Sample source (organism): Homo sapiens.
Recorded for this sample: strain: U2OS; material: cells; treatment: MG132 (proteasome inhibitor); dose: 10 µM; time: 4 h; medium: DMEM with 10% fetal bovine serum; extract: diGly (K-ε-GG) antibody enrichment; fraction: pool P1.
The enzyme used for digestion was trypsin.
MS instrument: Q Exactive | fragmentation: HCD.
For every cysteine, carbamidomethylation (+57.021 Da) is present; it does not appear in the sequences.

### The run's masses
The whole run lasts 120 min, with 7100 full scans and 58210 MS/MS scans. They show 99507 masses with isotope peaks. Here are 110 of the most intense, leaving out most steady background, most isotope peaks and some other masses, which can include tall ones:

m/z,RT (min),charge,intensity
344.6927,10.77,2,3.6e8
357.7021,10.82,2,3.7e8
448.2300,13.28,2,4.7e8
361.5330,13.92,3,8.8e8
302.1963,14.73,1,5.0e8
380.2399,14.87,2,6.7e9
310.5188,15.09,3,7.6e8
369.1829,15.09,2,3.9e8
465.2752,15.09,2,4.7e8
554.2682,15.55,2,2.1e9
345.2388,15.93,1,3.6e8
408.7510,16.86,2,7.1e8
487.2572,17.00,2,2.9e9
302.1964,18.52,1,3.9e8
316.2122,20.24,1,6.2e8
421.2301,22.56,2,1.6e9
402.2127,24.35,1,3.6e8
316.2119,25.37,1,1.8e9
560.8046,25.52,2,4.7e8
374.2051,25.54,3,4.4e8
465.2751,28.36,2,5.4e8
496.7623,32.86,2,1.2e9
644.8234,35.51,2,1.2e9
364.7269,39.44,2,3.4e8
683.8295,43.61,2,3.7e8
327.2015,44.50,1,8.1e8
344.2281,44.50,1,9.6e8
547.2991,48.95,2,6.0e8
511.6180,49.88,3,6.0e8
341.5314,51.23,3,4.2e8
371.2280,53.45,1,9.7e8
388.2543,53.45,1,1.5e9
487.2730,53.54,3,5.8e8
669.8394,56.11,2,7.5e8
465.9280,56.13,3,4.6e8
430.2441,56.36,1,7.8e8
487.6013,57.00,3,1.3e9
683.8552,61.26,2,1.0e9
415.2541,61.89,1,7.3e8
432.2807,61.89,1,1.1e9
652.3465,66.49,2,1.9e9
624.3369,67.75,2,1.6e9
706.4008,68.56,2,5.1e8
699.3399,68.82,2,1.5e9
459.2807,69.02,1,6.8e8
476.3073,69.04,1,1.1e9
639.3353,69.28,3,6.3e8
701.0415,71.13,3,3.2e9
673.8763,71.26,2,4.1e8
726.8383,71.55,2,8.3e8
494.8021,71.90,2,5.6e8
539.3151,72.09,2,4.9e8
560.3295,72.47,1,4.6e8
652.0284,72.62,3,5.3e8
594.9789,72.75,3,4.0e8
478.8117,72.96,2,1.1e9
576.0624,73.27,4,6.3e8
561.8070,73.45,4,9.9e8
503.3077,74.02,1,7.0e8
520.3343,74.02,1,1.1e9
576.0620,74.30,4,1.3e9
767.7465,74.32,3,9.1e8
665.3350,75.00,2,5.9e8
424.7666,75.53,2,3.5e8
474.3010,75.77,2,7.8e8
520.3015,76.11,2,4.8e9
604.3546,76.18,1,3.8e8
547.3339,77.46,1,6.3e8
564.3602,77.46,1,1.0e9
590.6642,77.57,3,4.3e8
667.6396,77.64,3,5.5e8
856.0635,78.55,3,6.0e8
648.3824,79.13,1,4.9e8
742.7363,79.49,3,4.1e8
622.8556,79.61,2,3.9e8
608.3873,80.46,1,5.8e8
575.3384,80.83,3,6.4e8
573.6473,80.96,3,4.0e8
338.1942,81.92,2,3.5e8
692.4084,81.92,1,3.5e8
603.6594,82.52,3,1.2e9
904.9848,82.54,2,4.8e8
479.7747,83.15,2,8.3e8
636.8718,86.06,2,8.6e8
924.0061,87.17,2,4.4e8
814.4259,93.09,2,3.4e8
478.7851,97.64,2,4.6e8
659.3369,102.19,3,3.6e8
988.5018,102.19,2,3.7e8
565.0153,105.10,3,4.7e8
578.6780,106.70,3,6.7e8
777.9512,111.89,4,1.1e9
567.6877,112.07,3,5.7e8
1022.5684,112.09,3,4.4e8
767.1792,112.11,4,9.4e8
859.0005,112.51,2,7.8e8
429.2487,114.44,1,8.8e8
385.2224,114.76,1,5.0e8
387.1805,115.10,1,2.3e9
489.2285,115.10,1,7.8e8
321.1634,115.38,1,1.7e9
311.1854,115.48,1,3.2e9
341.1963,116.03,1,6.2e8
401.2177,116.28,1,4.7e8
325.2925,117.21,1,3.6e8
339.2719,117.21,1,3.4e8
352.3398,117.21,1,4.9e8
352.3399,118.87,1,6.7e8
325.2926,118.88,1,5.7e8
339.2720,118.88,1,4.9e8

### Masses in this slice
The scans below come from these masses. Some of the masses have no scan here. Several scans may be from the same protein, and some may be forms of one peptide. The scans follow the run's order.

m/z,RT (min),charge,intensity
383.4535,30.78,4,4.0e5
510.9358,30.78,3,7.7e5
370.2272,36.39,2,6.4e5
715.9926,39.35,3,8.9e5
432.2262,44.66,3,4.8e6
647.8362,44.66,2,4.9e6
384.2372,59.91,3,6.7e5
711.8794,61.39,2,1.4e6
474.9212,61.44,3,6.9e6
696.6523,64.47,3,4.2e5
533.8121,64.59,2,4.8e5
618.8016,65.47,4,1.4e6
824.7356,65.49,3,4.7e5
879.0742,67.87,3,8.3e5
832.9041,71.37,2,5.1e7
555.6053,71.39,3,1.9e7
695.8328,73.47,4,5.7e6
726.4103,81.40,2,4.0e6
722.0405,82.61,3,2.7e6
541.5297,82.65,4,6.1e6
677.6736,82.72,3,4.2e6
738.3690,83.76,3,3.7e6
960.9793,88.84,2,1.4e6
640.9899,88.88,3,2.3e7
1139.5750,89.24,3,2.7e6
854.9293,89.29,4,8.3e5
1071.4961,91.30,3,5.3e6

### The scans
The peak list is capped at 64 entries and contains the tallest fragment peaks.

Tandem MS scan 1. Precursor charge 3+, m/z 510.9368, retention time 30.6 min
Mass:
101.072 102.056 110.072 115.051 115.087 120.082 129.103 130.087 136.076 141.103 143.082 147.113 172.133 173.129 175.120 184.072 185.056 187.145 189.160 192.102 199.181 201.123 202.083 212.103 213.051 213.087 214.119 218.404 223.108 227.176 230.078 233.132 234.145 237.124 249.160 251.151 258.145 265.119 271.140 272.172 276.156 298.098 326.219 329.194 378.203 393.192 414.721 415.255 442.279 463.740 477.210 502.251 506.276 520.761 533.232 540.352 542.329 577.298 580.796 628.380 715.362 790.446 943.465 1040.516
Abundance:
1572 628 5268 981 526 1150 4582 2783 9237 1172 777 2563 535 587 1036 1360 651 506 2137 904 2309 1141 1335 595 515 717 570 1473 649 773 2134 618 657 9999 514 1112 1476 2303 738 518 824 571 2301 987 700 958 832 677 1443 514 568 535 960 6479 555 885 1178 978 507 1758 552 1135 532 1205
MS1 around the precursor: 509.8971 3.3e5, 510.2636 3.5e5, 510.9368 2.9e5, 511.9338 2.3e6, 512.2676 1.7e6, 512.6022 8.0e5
Matches:
1) TYLLPDNHK(+114.04)TSK (0.99)
From: Phosphatidylinositol 4-phosphate 3-kinase C2 domain-containing subunit alpha (PIK3C2A, O00443)
Annotation: H immonium 110.07; y1-H2O 129.10; y1-NH3 130.09; Y immonium 136.08; y1 147.11; internal LL-CO 199.18; internal DN-CO 202.08; internal PD 213.09; internal LL 227.18; internal DN 230.08; y2 234.15; a2 237.12; b2 265.12; b3 378.20; y6++ 414.72; y8++ 520.76; y9++ 577.30; y7 943.47; y8 1040.52

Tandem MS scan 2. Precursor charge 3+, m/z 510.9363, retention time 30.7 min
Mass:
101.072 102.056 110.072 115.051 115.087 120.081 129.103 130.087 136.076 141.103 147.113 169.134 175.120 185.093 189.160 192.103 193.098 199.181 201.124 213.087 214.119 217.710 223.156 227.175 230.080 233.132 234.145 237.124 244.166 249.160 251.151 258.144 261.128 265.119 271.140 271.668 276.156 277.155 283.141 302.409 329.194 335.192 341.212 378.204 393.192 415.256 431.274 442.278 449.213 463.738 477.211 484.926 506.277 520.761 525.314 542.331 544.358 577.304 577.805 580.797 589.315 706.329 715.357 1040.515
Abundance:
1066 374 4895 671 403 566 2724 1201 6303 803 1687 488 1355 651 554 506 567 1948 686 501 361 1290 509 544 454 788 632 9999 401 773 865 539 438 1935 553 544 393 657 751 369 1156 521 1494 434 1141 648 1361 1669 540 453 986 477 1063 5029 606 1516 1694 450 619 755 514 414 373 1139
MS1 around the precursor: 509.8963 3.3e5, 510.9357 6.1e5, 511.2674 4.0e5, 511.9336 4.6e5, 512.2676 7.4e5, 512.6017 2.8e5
Same precursor as scan 1 and at about the same time. Shared peaks include scan 1's b2, b3, y1, y2, y8, y8++ and y9++.
Matches:
1) TYLLPDNHK(+114.04)TSK (0.99)
From: Phosphatidylinositol 4-phosphate 3-kinase C2 domain-containing subunit alpha (PIK3C2A, O00443)
Annotation: H immonium 110.07; y1-H2O 129.10; y1-NH3 130.09; Y immonium 136.08; y1 147.11; internal PD-CO 185.09; internal LL-CO 199.18; internal PD 213.09; internal LL 227.18; y2 234.15; a2 237.12; internal YL-CO 249.16; b2 265.12; internal YL 277.16; y3 335.19; b3 378.20; y8++ 520.76; y9++ 577.30; y9++ 13C 577.81; internal PDNHK(+114.04) 706.33; y8 1040.52

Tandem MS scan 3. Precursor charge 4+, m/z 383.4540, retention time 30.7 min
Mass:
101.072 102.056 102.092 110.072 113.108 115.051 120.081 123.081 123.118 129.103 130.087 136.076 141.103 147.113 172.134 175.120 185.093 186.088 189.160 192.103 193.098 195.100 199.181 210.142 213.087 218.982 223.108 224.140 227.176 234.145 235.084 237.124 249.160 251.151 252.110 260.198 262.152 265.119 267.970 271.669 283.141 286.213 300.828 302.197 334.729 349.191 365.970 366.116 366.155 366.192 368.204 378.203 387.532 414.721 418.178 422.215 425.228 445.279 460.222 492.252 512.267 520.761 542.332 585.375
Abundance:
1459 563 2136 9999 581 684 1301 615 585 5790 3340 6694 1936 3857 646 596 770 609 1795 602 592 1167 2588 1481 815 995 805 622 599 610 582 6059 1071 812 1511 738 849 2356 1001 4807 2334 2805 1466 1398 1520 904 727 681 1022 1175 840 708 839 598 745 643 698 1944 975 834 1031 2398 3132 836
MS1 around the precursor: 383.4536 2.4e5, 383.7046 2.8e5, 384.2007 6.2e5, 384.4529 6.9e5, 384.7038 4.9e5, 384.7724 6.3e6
Same neutral mass as scan 2, in a different charge state and at about the same time. Shared peaks include scan 2's b2, b3, y1, y2 and y8++.
Matches:
1) TYLLPDNHK(+114.04)TSK (0.99)
From: Phosphatidylinositol 4-phosphate 3-kinase C2 domain-containing subunit alpha (PIK3C2A, O00443)
Annotation: H immonium 110.07; y1-H2O 129.10; y1-NH3 130.09; Y immonium 136.08; y1 147.11; y2 234.15; a2 237.12; b2 265.12; b3 378.20; y6++ 414.72; y8++ 520.76

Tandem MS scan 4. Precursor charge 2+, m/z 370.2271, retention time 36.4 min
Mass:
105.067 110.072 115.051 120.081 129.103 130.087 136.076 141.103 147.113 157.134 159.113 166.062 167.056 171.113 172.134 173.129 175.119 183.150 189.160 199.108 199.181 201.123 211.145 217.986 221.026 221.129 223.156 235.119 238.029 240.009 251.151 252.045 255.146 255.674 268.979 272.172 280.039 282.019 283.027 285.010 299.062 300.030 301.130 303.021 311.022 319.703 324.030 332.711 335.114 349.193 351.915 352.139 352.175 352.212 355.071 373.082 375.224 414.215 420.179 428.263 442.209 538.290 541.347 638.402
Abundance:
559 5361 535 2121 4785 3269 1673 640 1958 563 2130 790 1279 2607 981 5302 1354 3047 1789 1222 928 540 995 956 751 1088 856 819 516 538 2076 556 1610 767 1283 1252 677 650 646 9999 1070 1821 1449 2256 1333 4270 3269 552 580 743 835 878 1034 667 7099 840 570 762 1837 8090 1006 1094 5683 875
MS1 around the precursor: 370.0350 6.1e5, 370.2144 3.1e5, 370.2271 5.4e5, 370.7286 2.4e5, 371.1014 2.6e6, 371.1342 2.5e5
Matches:
1) TPLGVPR (0.98)
From: Transient receptor potential cation channel subfamily M member 4 (TRPM4, Q8TD43)
Annotation: a2 171.11; y1 175.12; b2 199.11; y2-NH3 255.15; y2 272.17; y6++ 319.70; y4 428.26; y5 541.35; y6 638.40

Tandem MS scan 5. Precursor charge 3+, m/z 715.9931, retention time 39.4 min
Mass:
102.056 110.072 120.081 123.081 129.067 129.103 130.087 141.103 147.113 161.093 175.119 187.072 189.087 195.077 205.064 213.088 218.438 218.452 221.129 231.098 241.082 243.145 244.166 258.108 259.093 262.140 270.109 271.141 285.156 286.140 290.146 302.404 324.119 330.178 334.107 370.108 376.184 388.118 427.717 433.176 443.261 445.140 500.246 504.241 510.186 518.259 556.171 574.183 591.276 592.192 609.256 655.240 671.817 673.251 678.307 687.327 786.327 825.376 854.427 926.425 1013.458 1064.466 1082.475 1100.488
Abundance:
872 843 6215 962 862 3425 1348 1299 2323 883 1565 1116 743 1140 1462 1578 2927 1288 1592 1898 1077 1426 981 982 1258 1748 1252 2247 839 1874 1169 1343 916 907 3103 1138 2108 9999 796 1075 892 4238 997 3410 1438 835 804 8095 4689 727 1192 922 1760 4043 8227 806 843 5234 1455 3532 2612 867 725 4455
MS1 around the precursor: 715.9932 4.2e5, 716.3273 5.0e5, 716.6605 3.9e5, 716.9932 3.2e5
Matches:
1) EEM(+15.99)GEVIK(+114.04)SSTFSSGANDK (0.99)
From: Speckle-type POZ protein (SPOP, O43791)
Annotation: a1 102.06; F immonium 120.08; internal GA 129.07; y1-H2O 129.10; y1-NH3 130.09; y1 147.11; internal ST-CO 161.09; internal GE 187.07; internal ST 189.09; internal M(+15.99)G 205.06; a2 231.10; b2-H2O 241.08; b2 259.09; y2 262.14; internal GEV 286.14; internal K(+114.04)S 330.18; internal EM(+15.99)G 334.11; y3 376.18; b3-H2O 388.12; internal M(+15.99)GEV 433.18; internal IK(+114.04)S 443.26; b4-H2O 445.14; y5 504.24; internal K(+114.04)SST 518.26; b5-H2O 574.18; y6 591.28; b5 592.19; y12++ 671.82; b6-H2O 673.25; y7 678.31; y8 825.38; y9 926.43; y10 1013.46; y11-H2O 1082.48; y11 1100.49

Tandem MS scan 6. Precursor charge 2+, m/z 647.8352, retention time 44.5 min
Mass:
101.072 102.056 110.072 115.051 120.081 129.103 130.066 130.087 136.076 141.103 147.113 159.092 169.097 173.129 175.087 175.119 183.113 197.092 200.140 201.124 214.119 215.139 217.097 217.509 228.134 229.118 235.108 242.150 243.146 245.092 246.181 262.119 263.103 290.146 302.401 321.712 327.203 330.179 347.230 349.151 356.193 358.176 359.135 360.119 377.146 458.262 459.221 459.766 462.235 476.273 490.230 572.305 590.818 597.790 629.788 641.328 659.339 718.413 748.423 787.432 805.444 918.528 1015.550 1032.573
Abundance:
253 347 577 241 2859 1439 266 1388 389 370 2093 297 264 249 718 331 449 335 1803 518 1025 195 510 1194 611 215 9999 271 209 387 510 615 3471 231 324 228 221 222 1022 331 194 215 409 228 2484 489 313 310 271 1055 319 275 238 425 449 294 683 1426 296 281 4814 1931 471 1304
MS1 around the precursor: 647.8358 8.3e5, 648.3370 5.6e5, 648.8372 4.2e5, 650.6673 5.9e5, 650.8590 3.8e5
Matches:
1) DFNLSK(+114.04)ETVK (0.99)
From: Phosphatidylinositol 4-phosphate 3-kinase C2 domain-containing subunit alpha (PIK3C2A, O00443)
Annotation: E immonium 102.06; F immonium 120.08; y1-H2O 129.10; y1-NH3 130.09; y1 147.11; internal LS-CO 173.13; internal LS-H2O 183.11; internal NL-CO 200.14; internal LS 201.12; internal NL 228.13; a2 235.11; b2-H2O 245.09; y2 246.18; internal FN 262.12; b2 263.10; internal SK(+114.04) 330.18; y3 347.23; a3 349.15; b3-H2O 359.14; b3-NH3 360.12; b3 377.15; y4-H2O 458.26; internal SK(+114.04)E 459.22; y7++ 459.77; a4 462.24; y4 476.27; b4 490.23; internal LSK(+114.04)E 572.31; y5 718.41; y6-H2O 787.43; y6 805.44; y7 918.53; y8-NH3 1015.55; y8 1032.57

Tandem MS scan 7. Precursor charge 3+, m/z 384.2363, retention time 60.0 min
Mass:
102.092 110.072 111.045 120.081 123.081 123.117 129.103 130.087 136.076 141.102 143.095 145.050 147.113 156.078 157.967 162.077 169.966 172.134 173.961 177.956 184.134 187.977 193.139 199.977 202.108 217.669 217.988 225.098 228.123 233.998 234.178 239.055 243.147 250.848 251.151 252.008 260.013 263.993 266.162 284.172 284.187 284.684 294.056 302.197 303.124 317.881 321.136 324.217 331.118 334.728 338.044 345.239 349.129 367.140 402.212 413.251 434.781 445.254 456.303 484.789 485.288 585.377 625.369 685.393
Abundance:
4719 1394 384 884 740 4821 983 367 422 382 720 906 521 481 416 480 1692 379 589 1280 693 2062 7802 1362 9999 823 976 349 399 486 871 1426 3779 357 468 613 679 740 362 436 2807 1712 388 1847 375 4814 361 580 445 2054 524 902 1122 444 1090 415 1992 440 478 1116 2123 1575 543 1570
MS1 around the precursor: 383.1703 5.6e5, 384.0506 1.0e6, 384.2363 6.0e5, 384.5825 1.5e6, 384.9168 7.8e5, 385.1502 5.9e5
Matches:
1) GK(+114.04)LLDILHK (0.30)
2) another sequence or form (0.70)
From: Phosphatidylinositol 4-phosphate 3-kinase C2 domain-containing subunit alpha (PIK3C2A, O00443), if the peptide is right
Annotation: H immonium 110.07; y1-H2O 129.10; y1-NH3 130.09; y1 147.11; y2-H2O 266.16; y2 284.17; b3 413.25; y5 625.37

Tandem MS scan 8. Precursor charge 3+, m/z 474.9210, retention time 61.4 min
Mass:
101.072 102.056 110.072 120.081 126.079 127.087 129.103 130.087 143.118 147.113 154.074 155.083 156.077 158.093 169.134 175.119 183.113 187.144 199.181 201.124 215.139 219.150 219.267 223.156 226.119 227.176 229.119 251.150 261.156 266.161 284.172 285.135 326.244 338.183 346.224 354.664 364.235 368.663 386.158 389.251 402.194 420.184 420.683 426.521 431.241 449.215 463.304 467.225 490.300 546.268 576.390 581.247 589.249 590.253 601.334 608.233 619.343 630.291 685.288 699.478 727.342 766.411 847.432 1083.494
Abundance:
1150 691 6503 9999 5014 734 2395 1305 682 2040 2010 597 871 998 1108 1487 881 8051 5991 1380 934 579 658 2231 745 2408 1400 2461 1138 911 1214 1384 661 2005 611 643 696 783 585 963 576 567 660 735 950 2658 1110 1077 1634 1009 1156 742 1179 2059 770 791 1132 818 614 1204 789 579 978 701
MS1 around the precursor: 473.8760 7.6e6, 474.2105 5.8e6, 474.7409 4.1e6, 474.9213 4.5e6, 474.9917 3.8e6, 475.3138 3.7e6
Matches:
1) LLLDDSFETK(+114.04)K (0.99)
From: Phosphatidylinositol 4-phosphate 3-kinase C2 domain-containing subunit alpha (PIK3C2A, O00443)
Annotation: E immonium 102.06; F immonium 120.08; y1-H2O 129.10; y1-NH3 130.09; y1 147.11; a2 199.18; b2 227.18; y2 389.25; y3 490.30; y4-H2O 601.33; y4 619.34; y5 766.41; y8 1083.49
Probable co-eluting peptide: HLIVLINK, 2+, precursor 475.31. Ions: b2 251.15; y2 261.16; b3 364.24; b4 463.30; b5 576.39; y6 699.48

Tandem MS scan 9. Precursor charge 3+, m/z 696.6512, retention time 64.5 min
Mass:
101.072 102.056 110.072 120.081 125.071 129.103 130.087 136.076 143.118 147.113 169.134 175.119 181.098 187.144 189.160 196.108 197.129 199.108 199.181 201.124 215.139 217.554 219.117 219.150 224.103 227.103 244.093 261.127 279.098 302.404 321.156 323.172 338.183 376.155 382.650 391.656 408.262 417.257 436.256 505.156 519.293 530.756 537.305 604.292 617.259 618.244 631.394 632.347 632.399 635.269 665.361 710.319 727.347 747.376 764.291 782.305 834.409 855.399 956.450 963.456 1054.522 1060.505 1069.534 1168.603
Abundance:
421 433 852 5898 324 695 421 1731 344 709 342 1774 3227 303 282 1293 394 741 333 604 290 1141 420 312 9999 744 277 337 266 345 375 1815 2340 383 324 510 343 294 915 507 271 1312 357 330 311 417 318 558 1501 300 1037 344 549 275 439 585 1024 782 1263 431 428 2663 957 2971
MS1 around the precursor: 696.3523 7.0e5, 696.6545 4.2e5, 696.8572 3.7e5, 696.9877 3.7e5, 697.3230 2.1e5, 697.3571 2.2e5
Matches:
1) QDYDLM(+15.99)VFPESDSQK(+114.04)R (0.99)
From: Phosphatidylinositol 4-phosphate 3-kinase C2 domain-containing subunit alpha (PIK3C2A, O00443)
Annotation: a1 101.07; E immonium 102.06; F immonium 120.08; Y immonium 136.08; y1 175.12; b2 244.09; internal DLM(+15.99) 376.16; y2 417.26; b4-NH3 505.16; y8++ 530.76; y9++ 604.29; b5-H2O 617.26; b5-NH3 618.24; y4 632.35; b5 635.27; y11++ 727.35; y5 747.38; b6-H2O 764.29; b6 782.31; y6 834.41; y7 963.46; y8 1060.51

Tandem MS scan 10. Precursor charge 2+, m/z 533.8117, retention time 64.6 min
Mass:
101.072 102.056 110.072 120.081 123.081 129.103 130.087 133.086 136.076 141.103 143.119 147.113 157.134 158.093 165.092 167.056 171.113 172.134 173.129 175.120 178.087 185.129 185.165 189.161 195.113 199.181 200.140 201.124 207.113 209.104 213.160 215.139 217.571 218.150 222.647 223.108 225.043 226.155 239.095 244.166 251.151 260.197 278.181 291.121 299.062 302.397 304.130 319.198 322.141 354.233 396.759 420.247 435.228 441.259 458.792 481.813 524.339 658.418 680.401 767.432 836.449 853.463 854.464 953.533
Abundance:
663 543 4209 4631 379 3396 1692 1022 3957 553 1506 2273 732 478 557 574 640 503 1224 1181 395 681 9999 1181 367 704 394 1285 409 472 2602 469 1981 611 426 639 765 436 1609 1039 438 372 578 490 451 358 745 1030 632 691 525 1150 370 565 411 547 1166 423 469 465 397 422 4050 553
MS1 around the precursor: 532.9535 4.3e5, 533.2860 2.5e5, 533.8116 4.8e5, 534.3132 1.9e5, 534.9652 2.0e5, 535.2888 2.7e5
Matches:
1) LVSSFLTTAK (0.99)
From: KAT8 regulatory NSL complex subunit 1 (KANSL1, Q7Z3B3)
Annotation: F immonium 120.08; y1-H2O 129.10; y1-NH3 130.09; y1 147.11; a2 185.17; y2-H2O 200.14; y2-NH3 201.12; b2 213.16; internal LT 215.14; y2 218.15; internal SSF-H2O 304.13; y3 319.20; internal SSF 322.14; y4 420.25; internal SSFL 435.23; y6 680.40; y7 767.43; y8-H2O 836.45; y8 854.46; y9 953.53

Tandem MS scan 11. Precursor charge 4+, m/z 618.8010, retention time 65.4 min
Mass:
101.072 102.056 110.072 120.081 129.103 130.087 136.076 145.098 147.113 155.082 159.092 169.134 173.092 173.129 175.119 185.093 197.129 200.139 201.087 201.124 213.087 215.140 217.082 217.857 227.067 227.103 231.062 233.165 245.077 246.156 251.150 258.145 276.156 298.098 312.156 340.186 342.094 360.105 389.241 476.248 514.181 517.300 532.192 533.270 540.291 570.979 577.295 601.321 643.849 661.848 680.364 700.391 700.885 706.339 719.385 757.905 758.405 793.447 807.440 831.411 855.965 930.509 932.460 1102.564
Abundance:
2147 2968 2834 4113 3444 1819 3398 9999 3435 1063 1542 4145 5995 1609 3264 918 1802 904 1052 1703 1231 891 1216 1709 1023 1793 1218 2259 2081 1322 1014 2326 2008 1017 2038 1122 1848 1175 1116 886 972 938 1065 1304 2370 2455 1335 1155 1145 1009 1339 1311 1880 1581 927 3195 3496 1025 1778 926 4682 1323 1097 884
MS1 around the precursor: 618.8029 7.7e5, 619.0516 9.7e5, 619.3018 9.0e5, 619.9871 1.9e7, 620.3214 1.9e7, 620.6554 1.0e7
Matches:
1) TAEDDETPVDLNK(+114.04)HLYQIEK (0.99)
From: Phosphatidylinositol 4-phosphate 3-kinase C2 domain-containing subunit alpha (PIK3C2A, O00443)
Annotation: Q immonium 101.07; E immonium 102.06; H immonium 110.07; y1-H2O 129.10; y1-NH3 130.09; Y immonium 136.08; a2 145.10; y1 147.11; b2-H2O 155.08; internal PV-CO 169.13; b2 173.09; internal PV 197.13; internal AE 201.09; internal ED-CO 217.08; internal ED-H2O 227.07; internal DD 231.06; internal ED 245.08; internal HL 251.15; y2-H2O 258.15; y2 276.16; internal PVD 312.16; internal EDD-H2O 342.09; internal EDD 360.11; y3 389.24; b5-H2O 514.18; y4 517.30; b5 532.19; y13+++ 570.98; y9++ 643.85; y5 680.36; y10++ 700.39; y11++ 757.91; y11++ 13C 758.41; y6 793.45; y12++ 807.44; y13++ 855.97; y7 930.51

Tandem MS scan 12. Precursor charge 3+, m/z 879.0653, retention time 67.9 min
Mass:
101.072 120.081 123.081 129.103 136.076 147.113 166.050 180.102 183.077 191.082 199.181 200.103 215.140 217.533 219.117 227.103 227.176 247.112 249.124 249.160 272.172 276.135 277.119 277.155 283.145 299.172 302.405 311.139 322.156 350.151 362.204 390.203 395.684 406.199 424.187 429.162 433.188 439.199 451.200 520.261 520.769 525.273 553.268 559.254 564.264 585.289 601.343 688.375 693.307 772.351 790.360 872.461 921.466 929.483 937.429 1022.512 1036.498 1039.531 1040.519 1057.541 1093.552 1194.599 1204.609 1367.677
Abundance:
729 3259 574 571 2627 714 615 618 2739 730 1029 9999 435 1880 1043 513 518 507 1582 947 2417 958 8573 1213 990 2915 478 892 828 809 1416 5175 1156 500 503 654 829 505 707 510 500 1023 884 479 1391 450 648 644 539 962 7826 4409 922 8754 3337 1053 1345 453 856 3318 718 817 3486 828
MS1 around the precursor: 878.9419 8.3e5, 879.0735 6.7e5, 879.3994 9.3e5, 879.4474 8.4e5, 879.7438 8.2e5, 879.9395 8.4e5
Matches:
1) AQVYNK(+114.04)QDYDLM(+15.99)VFPESDSQK (0.90)
From: Phosphatidylinositol 4-phosphate 3-kinase C2 domain-containing subunit alpha (PIK3C2A, O00443)
Annotation: Q immonium 101.07; F immonium 120.08; y1-H2O 129.10; Y immonium 136.08; y1 147.11; b2-NH3 183.08; b2 200.10; b3 299.17; y3 362.20; y7++ 395.68; internal PESD 429.16; b5-NH3 559.25; y5 564.26; y6 693.31; y7-H2O 772.35; y7 790.36; y8 937.43; y9 1036.50

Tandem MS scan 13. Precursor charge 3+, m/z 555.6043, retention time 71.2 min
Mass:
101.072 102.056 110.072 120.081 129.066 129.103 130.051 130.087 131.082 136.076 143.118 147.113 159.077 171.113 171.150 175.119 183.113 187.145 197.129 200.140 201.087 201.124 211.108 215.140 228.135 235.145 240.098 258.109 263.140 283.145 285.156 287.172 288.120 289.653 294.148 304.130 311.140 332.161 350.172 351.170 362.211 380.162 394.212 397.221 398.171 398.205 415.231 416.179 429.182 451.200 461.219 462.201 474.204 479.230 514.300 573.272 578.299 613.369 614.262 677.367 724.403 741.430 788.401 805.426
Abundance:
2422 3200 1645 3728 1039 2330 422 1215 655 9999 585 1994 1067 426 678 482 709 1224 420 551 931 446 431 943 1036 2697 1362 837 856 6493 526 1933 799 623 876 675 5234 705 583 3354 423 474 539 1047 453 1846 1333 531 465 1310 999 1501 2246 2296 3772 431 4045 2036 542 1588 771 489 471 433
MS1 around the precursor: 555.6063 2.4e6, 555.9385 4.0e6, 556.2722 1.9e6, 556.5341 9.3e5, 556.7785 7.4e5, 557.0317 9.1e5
Matches:
1) YFYVSAEQVVQGM(+15.99)K (0.99)
From: Thioredoxin domain-containing protein 12 (TXNDC12, O95881)
Annotation: Q immonium 101.07; E immonium 102.06; F immonium 120.08; y1-H2O 129.10; y1-NH3 130.09; internal SA-CO 131.08; Y immonium 136.08; y1 147.11; internal SA 159.08; internal QV-CO 200.14; internal AE 201.09; internal QV 228.14; internal YV-CO 235.15; internal EQ-H2O 240.10; internal EQ 258.11; internal YV 263.14; a2 283.15; internal VQG 285.16; y3-CH4SO 287.17; internal SAE 288.12; y5++ 289.65; y2 294.15; b2 311.14; internal YVS-H2O 332.16; internal YVS 350.17; y3 351.17; y4-CH4SO 415.23; internal SAEQ 416.18; y4-H2O 461.22; y4-NH3 462.20; b3 474.20; y4 479.23; y5-CH4SO 514.30; b4 573.27; y5 578.30; y6-CH4SO 613.37; y6 677.37; y7-CH4SO 741.43; y7-NH3 788.40; y7 805.43

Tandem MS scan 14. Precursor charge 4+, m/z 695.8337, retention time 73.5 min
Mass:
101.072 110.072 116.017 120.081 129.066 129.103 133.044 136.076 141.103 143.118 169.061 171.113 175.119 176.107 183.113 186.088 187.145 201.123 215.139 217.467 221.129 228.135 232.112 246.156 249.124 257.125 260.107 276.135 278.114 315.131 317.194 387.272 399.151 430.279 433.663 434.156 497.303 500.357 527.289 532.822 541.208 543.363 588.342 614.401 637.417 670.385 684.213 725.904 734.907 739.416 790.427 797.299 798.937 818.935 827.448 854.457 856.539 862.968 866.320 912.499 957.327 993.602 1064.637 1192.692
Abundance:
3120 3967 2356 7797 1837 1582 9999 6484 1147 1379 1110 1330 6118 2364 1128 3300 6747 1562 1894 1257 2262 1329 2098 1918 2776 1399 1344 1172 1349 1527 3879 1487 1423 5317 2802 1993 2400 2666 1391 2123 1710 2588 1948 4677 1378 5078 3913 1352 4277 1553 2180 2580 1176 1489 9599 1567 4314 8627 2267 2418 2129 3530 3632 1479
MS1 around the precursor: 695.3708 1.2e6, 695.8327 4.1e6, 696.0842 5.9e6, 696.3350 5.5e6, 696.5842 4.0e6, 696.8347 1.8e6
Matches:
1) FTDCCLCVAGQEFQAHK(+114.04)AILAAR (0.99)
From: Speckle-type POZ protein (SPOP, O43791)
Annotation: Q immonium 101.07; H immonium 110.07; F immonium 120.08; internal AG 129.07; C(cam) immonium 133.04; internal VA-CO 143.12; internal VA 171.11; y1 175.12; internal GQ 186.09; a2 221.13; internal VAG 228.14; internal CV-CO 232.11; y2 246.16; b2 249.12; internal AGQ 257.13; internal CV 260.11; internal FQ 276.14; internal GQE 315.13; y3 317.19; y4 430.28; internal CCL 434.16; y8++ 497.30; y9++ 532.82; y5 543.36; y10-NH3++ 588.34; y6 614.40; y11++ 670.39; b5 684.21; y12-H2O++ 725.90; y12++ 734.91; y13-NH3++ 790.43; b6 797.30; y13++ 798.94; y14-NH3++ 818.94; y14++ 827.45; y15-NH3++ 854.46; y7 856.54; y15++ 862.97; y16++ 912.50; b7 957.33; y8 993.60; y9 1064.64; y10 1192.69

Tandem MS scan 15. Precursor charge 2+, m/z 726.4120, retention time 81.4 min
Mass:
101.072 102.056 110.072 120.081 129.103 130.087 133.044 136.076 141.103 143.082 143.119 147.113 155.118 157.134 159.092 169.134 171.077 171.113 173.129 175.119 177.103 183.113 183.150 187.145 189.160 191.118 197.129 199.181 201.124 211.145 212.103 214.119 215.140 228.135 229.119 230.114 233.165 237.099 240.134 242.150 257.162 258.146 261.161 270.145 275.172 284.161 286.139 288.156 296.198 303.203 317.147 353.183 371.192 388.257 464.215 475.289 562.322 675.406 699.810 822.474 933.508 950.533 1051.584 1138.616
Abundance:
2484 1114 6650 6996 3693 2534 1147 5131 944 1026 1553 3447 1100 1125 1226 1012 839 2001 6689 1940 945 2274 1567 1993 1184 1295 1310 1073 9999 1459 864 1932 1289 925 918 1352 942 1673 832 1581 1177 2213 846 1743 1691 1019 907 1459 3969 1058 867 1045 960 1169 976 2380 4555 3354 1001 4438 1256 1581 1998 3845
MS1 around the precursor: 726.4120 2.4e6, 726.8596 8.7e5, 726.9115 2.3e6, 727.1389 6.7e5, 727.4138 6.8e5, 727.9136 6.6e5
Matches:
1) LSISTQFLSSLQK (0.99)
From: WD repeat-containing protein 62 (WDR62, O43379)
Annotation: Q immonium 101.07; F immonium 120.08; y1-H2O 129.10; y1-NH3 130.09; y1 147.11; a2 173.13; b2-H2O 183.11; b2 201.12; internal TQ-H2O 212.10; internal TQ 230.11; internal FL-CO 233.17; internal LQ 242.15; y2-H2O 257.16; y2-NH3 258.15; internal FL 261.16; internal SIS-H2O 270.15; y2 275.17; internal SIS 288.16; b3-H2O 296.20; internal STQ 317.15; y3 388.26; internal STQF 464.22; y4 475.29; y5 562.32; y6 675.41; y7 822.47; y8-NH3 933.51; y8 950.53; y9 1051.58; y10 1138.62

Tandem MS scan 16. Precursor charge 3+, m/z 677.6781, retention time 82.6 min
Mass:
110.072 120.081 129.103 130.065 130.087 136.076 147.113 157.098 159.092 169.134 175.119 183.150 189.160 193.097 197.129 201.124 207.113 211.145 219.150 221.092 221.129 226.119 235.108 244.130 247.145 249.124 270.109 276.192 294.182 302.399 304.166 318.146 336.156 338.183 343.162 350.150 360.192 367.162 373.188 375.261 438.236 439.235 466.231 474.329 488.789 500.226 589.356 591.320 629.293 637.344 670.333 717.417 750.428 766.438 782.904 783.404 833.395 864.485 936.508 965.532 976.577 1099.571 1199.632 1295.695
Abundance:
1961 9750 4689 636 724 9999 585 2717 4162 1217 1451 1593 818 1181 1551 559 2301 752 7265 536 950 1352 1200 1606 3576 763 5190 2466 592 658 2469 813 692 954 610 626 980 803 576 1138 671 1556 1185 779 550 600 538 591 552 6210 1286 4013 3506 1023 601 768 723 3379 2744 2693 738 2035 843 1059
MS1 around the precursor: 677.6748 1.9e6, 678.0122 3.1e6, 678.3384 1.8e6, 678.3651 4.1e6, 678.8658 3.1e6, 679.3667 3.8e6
Matches:
1) FVGYPGDPVYWLGK(+114.04)YR (0.99)
From: Anoctamin-6 (ANO6, Q4KMQ2)
Annotation: F immonium 120.08; internal VG-CO 129.10; Y immonium 136.08; internal VG 157.10; W immonium 159.09; internal PV-CO 169.13; y1 175.12; internal GY-CO 193.10; internal PV 197.13; a2 219.15; internal GY 221.09; b2 247.15; internal PGD 270.11; b3 304.17; internal GYP 318.15; y2 338.18; internal YW 350.15; internal PVY 360.19; internal PGDP 367.16; internal PGDPV 466.23; internal PGDPVY 629.29; y4 637.34; y5 750.43; y12++ 782.90; y12++ 13C 783.40; y6 936.51; y7 1099.57; y9 1295.70

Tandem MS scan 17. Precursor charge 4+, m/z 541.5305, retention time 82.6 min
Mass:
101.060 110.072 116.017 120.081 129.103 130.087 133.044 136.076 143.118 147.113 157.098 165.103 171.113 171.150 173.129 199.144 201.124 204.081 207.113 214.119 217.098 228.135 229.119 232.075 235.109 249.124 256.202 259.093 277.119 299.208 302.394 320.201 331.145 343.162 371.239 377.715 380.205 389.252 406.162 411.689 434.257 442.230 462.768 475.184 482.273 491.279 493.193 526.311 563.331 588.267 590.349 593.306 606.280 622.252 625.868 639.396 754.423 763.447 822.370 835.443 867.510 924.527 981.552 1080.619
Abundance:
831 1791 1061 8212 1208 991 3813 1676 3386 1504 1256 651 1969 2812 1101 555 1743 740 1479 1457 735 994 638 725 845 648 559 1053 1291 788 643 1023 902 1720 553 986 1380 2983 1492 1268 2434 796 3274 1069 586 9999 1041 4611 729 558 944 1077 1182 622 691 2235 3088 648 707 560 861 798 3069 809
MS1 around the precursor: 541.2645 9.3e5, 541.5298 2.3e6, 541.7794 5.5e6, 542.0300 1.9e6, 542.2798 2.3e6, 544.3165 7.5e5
Matches:
1) ISFEEFCAVVGGLDIHK(+114.04)K (0.99)
From: Calcineurin subunit B type 1 (PPP3R1, P63098)
Annotation: H immonium 110.07; F immonium 120.08; y1-H2O 129.10; y1-NH3 130.09; C(cam) immonium 133.04; internal AV-CO 143.12; y1 147.11; internal VG 157.10; internal AV 171.11; internal VV-CO 171.15; a2 173.13; internal VV 199.14; b2 201.12; internal CA-CO 204.08; internal SF-CO 207.11; internal VGG 214.12; internal SF-H2O 217.10; internal GGL 228.14; internal LD 229.12; internal CA 232.08; internal SF 235.11; internal FE-CO 249.12; internal EE 259.09; internal FE 277.12; y4++ 320.20; internal CAV 331.15; internal GGLD 343.16; y2-H2O 371.24; y5++ 377.72; internal HK(+114.04) 380.21; y2 389.25; internal FEE 406.16; y6++ 434.26; y7++ 462.77; y8-H2O++ 482.27; y8++ 491.28; internal SFEE 493.19; y3 526.31; b5-H2O 588.27; y10++ 590.35; b5 606.28; y11++ 625.87; y4 639.40; y5 754.42; y6 867.51; y7 924.53; y8 981.55; y9 1080.62

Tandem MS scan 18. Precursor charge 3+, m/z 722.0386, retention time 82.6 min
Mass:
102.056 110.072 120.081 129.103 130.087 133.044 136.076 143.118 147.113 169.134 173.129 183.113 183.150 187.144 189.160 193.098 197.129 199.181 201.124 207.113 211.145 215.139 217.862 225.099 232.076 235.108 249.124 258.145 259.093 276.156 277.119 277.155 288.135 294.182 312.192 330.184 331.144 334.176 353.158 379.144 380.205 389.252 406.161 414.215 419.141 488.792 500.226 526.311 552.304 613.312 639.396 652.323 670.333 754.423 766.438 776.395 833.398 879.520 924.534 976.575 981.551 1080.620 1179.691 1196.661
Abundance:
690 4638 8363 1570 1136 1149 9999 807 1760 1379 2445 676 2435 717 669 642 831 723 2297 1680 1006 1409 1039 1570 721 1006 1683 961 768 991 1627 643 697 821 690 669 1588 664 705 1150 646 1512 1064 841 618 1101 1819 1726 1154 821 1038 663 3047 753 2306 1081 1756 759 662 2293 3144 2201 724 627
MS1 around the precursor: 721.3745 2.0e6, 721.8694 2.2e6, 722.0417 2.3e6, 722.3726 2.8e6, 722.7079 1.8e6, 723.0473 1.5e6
Matches:
1) ISFEEFCAVVGGLDIHK(+114.04)K picked at isotope +1 (0.99)
From: Calcineurin subunit B type 1 (PPP3R1, P63098)
Annotation: E immonium 102.06; H immonium 110.07; F immonium 120.08; y1-H2O 129.10; y1-NH3 130.09; C(cam) immonium 133.04; y1 147.11; a2 173.13; b2-H2O 183.11; b2 201.12; b3-H2O 330.18; internal CAV 331.14; internal FCA 379.14; y2 389.25; internal FEE 406.16; y3 526.31; y4 639.40; y5 754.42; y7 924.53; y8 981.55; y9 1080.62; y10 1179.69

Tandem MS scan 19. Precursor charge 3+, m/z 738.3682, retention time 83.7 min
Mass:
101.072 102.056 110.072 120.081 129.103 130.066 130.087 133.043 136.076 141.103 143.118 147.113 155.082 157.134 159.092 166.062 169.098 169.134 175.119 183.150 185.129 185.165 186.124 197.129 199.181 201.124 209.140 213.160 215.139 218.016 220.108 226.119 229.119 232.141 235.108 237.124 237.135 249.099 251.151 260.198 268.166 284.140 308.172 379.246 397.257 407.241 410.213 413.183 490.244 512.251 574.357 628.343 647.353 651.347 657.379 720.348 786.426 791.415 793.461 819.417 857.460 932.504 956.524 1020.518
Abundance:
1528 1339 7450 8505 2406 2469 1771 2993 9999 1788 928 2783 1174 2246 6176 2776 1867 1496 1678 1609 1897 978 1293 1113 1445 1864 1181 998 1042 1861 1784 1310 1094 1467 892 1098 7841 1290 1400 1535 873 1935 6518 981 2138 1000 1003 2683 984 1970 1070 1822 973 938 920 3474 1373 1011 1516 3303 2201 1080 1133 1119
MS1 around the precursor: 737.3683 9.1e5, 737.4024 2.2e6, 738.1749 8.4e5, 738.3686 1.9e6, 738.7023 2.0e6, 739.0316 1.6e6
Matches:
1) VHAPWEVLCTYAEIM(+15.99)HIK (0.99)
From: Anoctamin-6 (ANO6, Q4KMQ2)
Annotation: E immonium 102.06; H immonium 110.07; y1-H2O 129.10; y1-NH3 130.09; C(cam) immonium 133.04; Y immonium 136.08; internal AP-CO 141.10; y1 147.11; W immonium 159.09; internal AP 169.10; internal VL-CO 185.17; internal EV-CO 201.12; a2 209.14; internal VL 213.16; internal EV 229.12; internal YA 235.11; b2 237.14; internal HI 251.15; y2 260.20; internal PW 284.14; b3 308.17; y3-H2O 379.25; y3 397.26; b7++ 410.21; internal PWE 413.18; internal PWEV 512.25; y5 657.38; b6 720.35; y6 786.43; y7-CH4SO 793.46; b7 819.42; y7 857.46; b8 932.50; y8-CH4SO 956.52; y8 1020.52

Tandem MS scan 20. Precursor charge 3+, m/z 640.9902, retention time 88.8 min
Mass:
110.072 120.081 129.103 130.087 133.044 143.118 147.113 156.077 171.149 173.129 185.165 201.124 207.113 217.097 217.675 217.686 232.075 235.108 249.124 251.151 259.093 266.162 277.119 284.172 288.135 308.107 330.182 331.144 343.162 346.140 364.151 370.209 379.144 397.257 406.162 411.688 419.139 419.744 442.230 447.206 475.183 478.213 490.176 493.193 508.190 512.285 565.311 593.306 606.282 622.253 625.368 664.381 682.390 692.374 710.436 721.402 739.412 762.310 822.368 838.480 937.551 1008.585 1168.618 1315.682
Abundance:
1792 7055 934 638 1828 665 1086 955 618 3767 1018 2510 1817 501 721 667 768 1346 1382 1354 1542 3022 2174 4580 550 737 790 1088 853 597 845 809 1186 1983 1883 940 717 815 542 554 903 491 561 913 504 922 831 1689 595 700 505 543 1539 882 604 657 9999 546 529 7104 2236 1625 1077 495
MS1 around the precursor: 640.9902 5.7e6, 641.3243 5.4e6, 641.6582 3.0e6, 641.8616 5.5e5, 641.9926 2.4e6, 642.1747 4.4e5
Relative to scan 17, the neutral mass is about 242.14 Da lighter. The peaks in common include that scan's b2, b5 and y1. Moved by the same mass: scan 17's y3 to 284.17 (y2 here), y4 to 397.26 (y3 here), y5 to 512.29 (y4 here), y6 to 625.37 (y5 here), y7 to 682.39 (y6 here).
Matches:
1) ISFEEFCAVVGGLDIHK (0.99)
From: Calcineurin subunit B type 1 (PPP3R1, P63098)
Annotation: H immonium 110.07; F immonium 120.08; y1-H2O 129.10; y1-NH3 130.09; C(cam) immonium 133.04; y1 147.11; a2 173.13; b2 201.12; internal SF-CO 207.11; internal SF-H2O 217.10; internal CA 232.08; internal SF 235.11; internal FE-CO 249.12; internal IH 251.15; internal EE 259.09; y2-H2O 266.16; internal FE 277.12; y2 284.17; internal FC 308.11; b3-H2O 330.18; internal CAV 331.14; internal GGLD 343.16; internal SFE-H2O 346.14; internal SFE 364.15; y7++ 370.21; internal FCA 379.14; y3 397.26; internal FEE 406.16; y8++ 419.74; internal FCAV 478.21; internal SFEE 493.19; internal EFCA 508.19; y4 512.29; b5 606.28; y5 625.37; y6-H2O 664.38; y6 682.39; y7-H2O 721.40; y7 739.41; y8 838.48; y9 937.55; y10 1008.59; y11 1168.62; y12 1315.68

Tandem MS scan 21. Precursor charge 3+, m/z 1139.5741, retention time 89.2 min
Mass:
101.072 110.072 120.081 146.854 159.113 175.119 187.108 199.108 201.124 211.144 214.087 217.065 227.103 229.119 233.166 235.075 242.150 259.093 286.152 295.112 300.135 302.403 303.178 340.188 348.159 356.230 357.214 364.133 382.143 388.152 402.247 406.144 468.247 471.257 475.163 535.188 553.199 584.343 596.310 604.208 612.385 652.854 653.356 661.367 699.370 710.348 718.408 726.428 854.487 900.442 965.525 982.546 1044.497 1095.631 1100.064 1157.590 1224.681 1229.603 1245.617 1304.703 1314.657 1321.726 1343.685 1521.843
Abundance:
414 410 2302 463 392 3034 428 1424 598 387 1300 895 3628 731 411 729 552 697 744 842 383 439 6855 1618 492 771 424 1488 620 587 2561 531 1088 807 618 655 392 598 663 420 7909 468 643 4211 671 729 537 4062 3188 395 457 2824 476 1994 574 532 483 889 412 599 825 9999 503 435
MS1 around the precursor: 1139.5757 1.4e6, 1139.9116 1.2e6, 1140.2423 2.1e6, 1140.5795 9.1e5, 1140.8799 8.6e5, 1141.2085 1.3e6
Matches:
1) K(+114.04)LDLDNSGSLSVEEFM(+15.99)SLPELQQNPLVQR (0.99)
From: Calcineurin subunit B type 1 (PPP3R1, P63098)
Annotation: Q immonium 101.07; F immonium 120.08; internal SV-CO 159.11; y1 175.12; internal SV 187.11; internal PE-CO 199.11; internal SL 201.12; internal LP 211.14; internal M(+15.99)S-H2O 217.07; internal PE 227.10; internal LD 229.12; internal M(+15.99)S 235.08; internal LQ 242.15; internal EE 259.09; y2-NH3 286.15; internal FM(+15.99) 295.11; y2 303.18; internal LPE 340.19; internal M(+15.99)SL 348.16; b2 356.23; internal FM(+15.99)S-H2O 364.13; internal FM(+15.99)S 382.14; y3 402.25; internal PELQ 468.25; b3 471.26; internal EEFM(+15.99) 553.20; b4 584.34; internal PELQQ 596.31; y5 612.39; y11-NH3++ 652.85; y11-NH3++ 13C 653.36; y11++ 661.37; b5 699.37; internal PELQQN 710.35; y6 726.43; y7 854.49; b7 900.44; y8-NH3 965.53; y8 982.55; b9 1044.50; y9 1095.63; b10 1157.59; y10 1224.68; y11-NH3 1304.70; y11 1321.73; b12 1343.69; y13 1521.84

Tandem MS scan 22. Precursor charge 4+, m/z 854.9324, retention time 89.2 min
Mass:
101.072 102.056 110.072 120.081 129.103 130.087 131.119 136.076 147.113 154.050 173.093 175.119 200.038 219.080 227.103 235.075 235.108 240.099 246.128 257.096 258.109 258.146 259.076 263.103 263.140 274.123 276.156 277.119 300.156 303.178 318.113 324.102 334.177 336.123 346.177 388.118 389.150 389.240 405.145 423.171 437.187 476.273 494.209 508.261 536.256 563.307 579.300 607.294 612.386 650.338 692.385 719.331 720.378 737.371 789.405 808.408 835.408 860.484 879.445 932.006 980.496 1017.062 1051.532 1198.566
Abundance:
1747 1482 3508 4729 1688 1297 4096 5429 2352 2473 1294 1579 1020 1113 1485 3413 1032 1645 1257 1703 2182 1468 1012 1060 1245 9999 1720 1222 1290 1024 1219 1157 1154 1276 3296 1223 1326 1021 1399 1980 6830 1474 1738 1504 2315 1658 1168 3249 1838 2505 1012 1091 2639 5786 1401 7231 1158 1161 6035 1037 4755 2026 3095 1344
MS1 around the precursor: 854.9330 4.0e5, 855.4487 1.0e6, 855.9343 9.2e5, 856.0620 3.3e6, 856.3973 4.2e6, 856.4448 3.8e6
The same neutral mass as scan 21, at another charge and at about the same time. Recurring here: scan 21's y1, y2 and y5.
Matches:
1) K(+114.04)LDLDNSGSLSVEEFM(+15.99)SLPELQQNPLVQR (0.55)
2) another sequence or form (0.45)
From: Calcineurin subunit B type 1 (PPP3R1, P63098), if the peptide is right
Annotation: Q immonium 101.07; E immonium 102.06; F immonium 120.08; y1 175.12; y2 303.18; b10++ 579.30; y5 612.39; y26++++ 737.37

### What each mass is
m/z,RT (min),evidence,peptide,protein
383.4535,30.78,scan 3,TYLLPDNHK(+114.04)TSK,PIK3C2A
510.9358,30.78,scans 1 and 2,TYLLPDNHK(+114.04)TSK,PIK3C2A
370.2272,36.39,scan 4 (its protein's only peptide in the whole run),TPLGVPR,TRPM4 (rests on one peptide)
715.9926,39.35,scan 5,EEM(+15.99)GEVIK(+114.04)SSTFSSGANDK,SPOP
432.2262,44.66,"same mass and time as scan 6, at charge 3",DFNLSK(+114.04)ETVK,PIK3C2A
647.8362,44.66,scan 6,DFNLSK(+114.04)ETVK,PIK3C2A
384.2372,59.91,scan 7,GK(+114.04)LLDILHK (only a guess),"PIK3C2A, if the peptide is right"
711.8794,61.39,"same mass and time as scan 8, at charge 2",LLLDDSFETK(+114.04)K,PIK3C2A
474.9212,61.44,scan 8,LLLDDSFETK(+114.04)K,PIK3C2A
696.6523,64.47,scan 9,QDYDLM(+15.99)VFPESDSQK(+114.04)R,PIK3C2A
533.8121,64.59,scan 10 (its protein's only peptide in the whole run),LVSSFLTTAK,KANSL1 (rests on one peptide)
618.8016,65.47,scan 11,TAEDDETPVDLNK(+114.04)HLYQIEK,PIK3C2A
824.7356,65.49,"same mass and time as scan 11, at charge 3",TAEDDETPVDLNK(+114.04)HLYQIEK,PIK3C2A
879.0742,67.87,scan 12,AQVYNK(+114.04)QDYDLM(+15.99)VFPESDSQK,PIK3C2A
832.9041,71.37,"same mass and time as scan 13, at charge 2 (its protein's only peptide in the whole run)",YFYVSAEQVVQGM(+15.99)K,TXNDC12 (rests on one peptide)
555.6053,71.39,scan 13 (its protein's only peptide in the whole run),YFYVSAEQVVQGM(+15.99)K,TXNDC12 (rests on one peptide)
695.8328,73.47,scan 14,FTDCCLCVAGQEFQAHK(+114.04)AILAAR,SPOP
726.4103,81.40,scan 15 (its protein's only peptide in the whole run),LSISTQFLSSLQK,WDR62 (rests on one peptide)
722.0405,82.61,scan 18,ISFEEFCAVVGGLDIHK(+114.04)K picked at isotope +1,PPP3R1
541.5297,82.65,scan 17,ISFEEFCAVVGGLDIHK(+114.04)K,PPP3R1
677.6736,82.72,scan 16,FVGYPGDPVYWLGK(+114.04)YR,ANO6
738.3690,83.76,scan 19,VHAPWEVLCTYAEIM(+15.99)HIK,ANO6
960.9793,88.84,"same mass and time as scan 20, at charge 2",ISFEEFCAVVGGLDIHK,PPP3R1
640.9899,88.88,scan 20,ISFEEFCAVVGGLDIHK,PPP3R1
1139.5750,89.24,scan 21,K(+114.04)LDLDNSGSLSVEEFM(+15.99)SLPELQQNPLVQR,PPP3R1
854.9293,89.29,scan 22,K(+114.04)LDLDNSGSLSVEEFM(+15.99)SLPELQQNPLVQR (uncertain),"PPP3R1, if the peptide is right"
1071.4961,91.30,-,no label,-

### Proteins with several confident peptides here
- Scans 1, 2, 3, 6, 8, 9, 11 and 12: 6 peptides of Phosphatidylinositol 4-phosphate 3-kinase C2 domain-containing subunit alpha (PIK3C2A, O00443). These scans cover residues 65-86, 103-113, 520-539, 1598-1609 and 1667-1676 of its 1686 residues. Scan 7 may belong here too.
- Scans 5 and 14: 2 peptides of Speckle-type POZ protein (SPOP, O43791). These scans cover residues 46-64 and 199-221 of its 374 residues.
- Scans 16 and 19: 2 peptides of Anoctamin-6 (ANO6, Q4KMQ2). These scans cover residues 126-143 and 576-591 of its 910 residues.
- Scans 17, 18, 20 and 21: 3 peptides of Calcineurin subunit B type 1 (PPP3R1, P63098). These scans cover residues 29-57 and 148-165 of its 170 residues. Scan 22 may belong here too.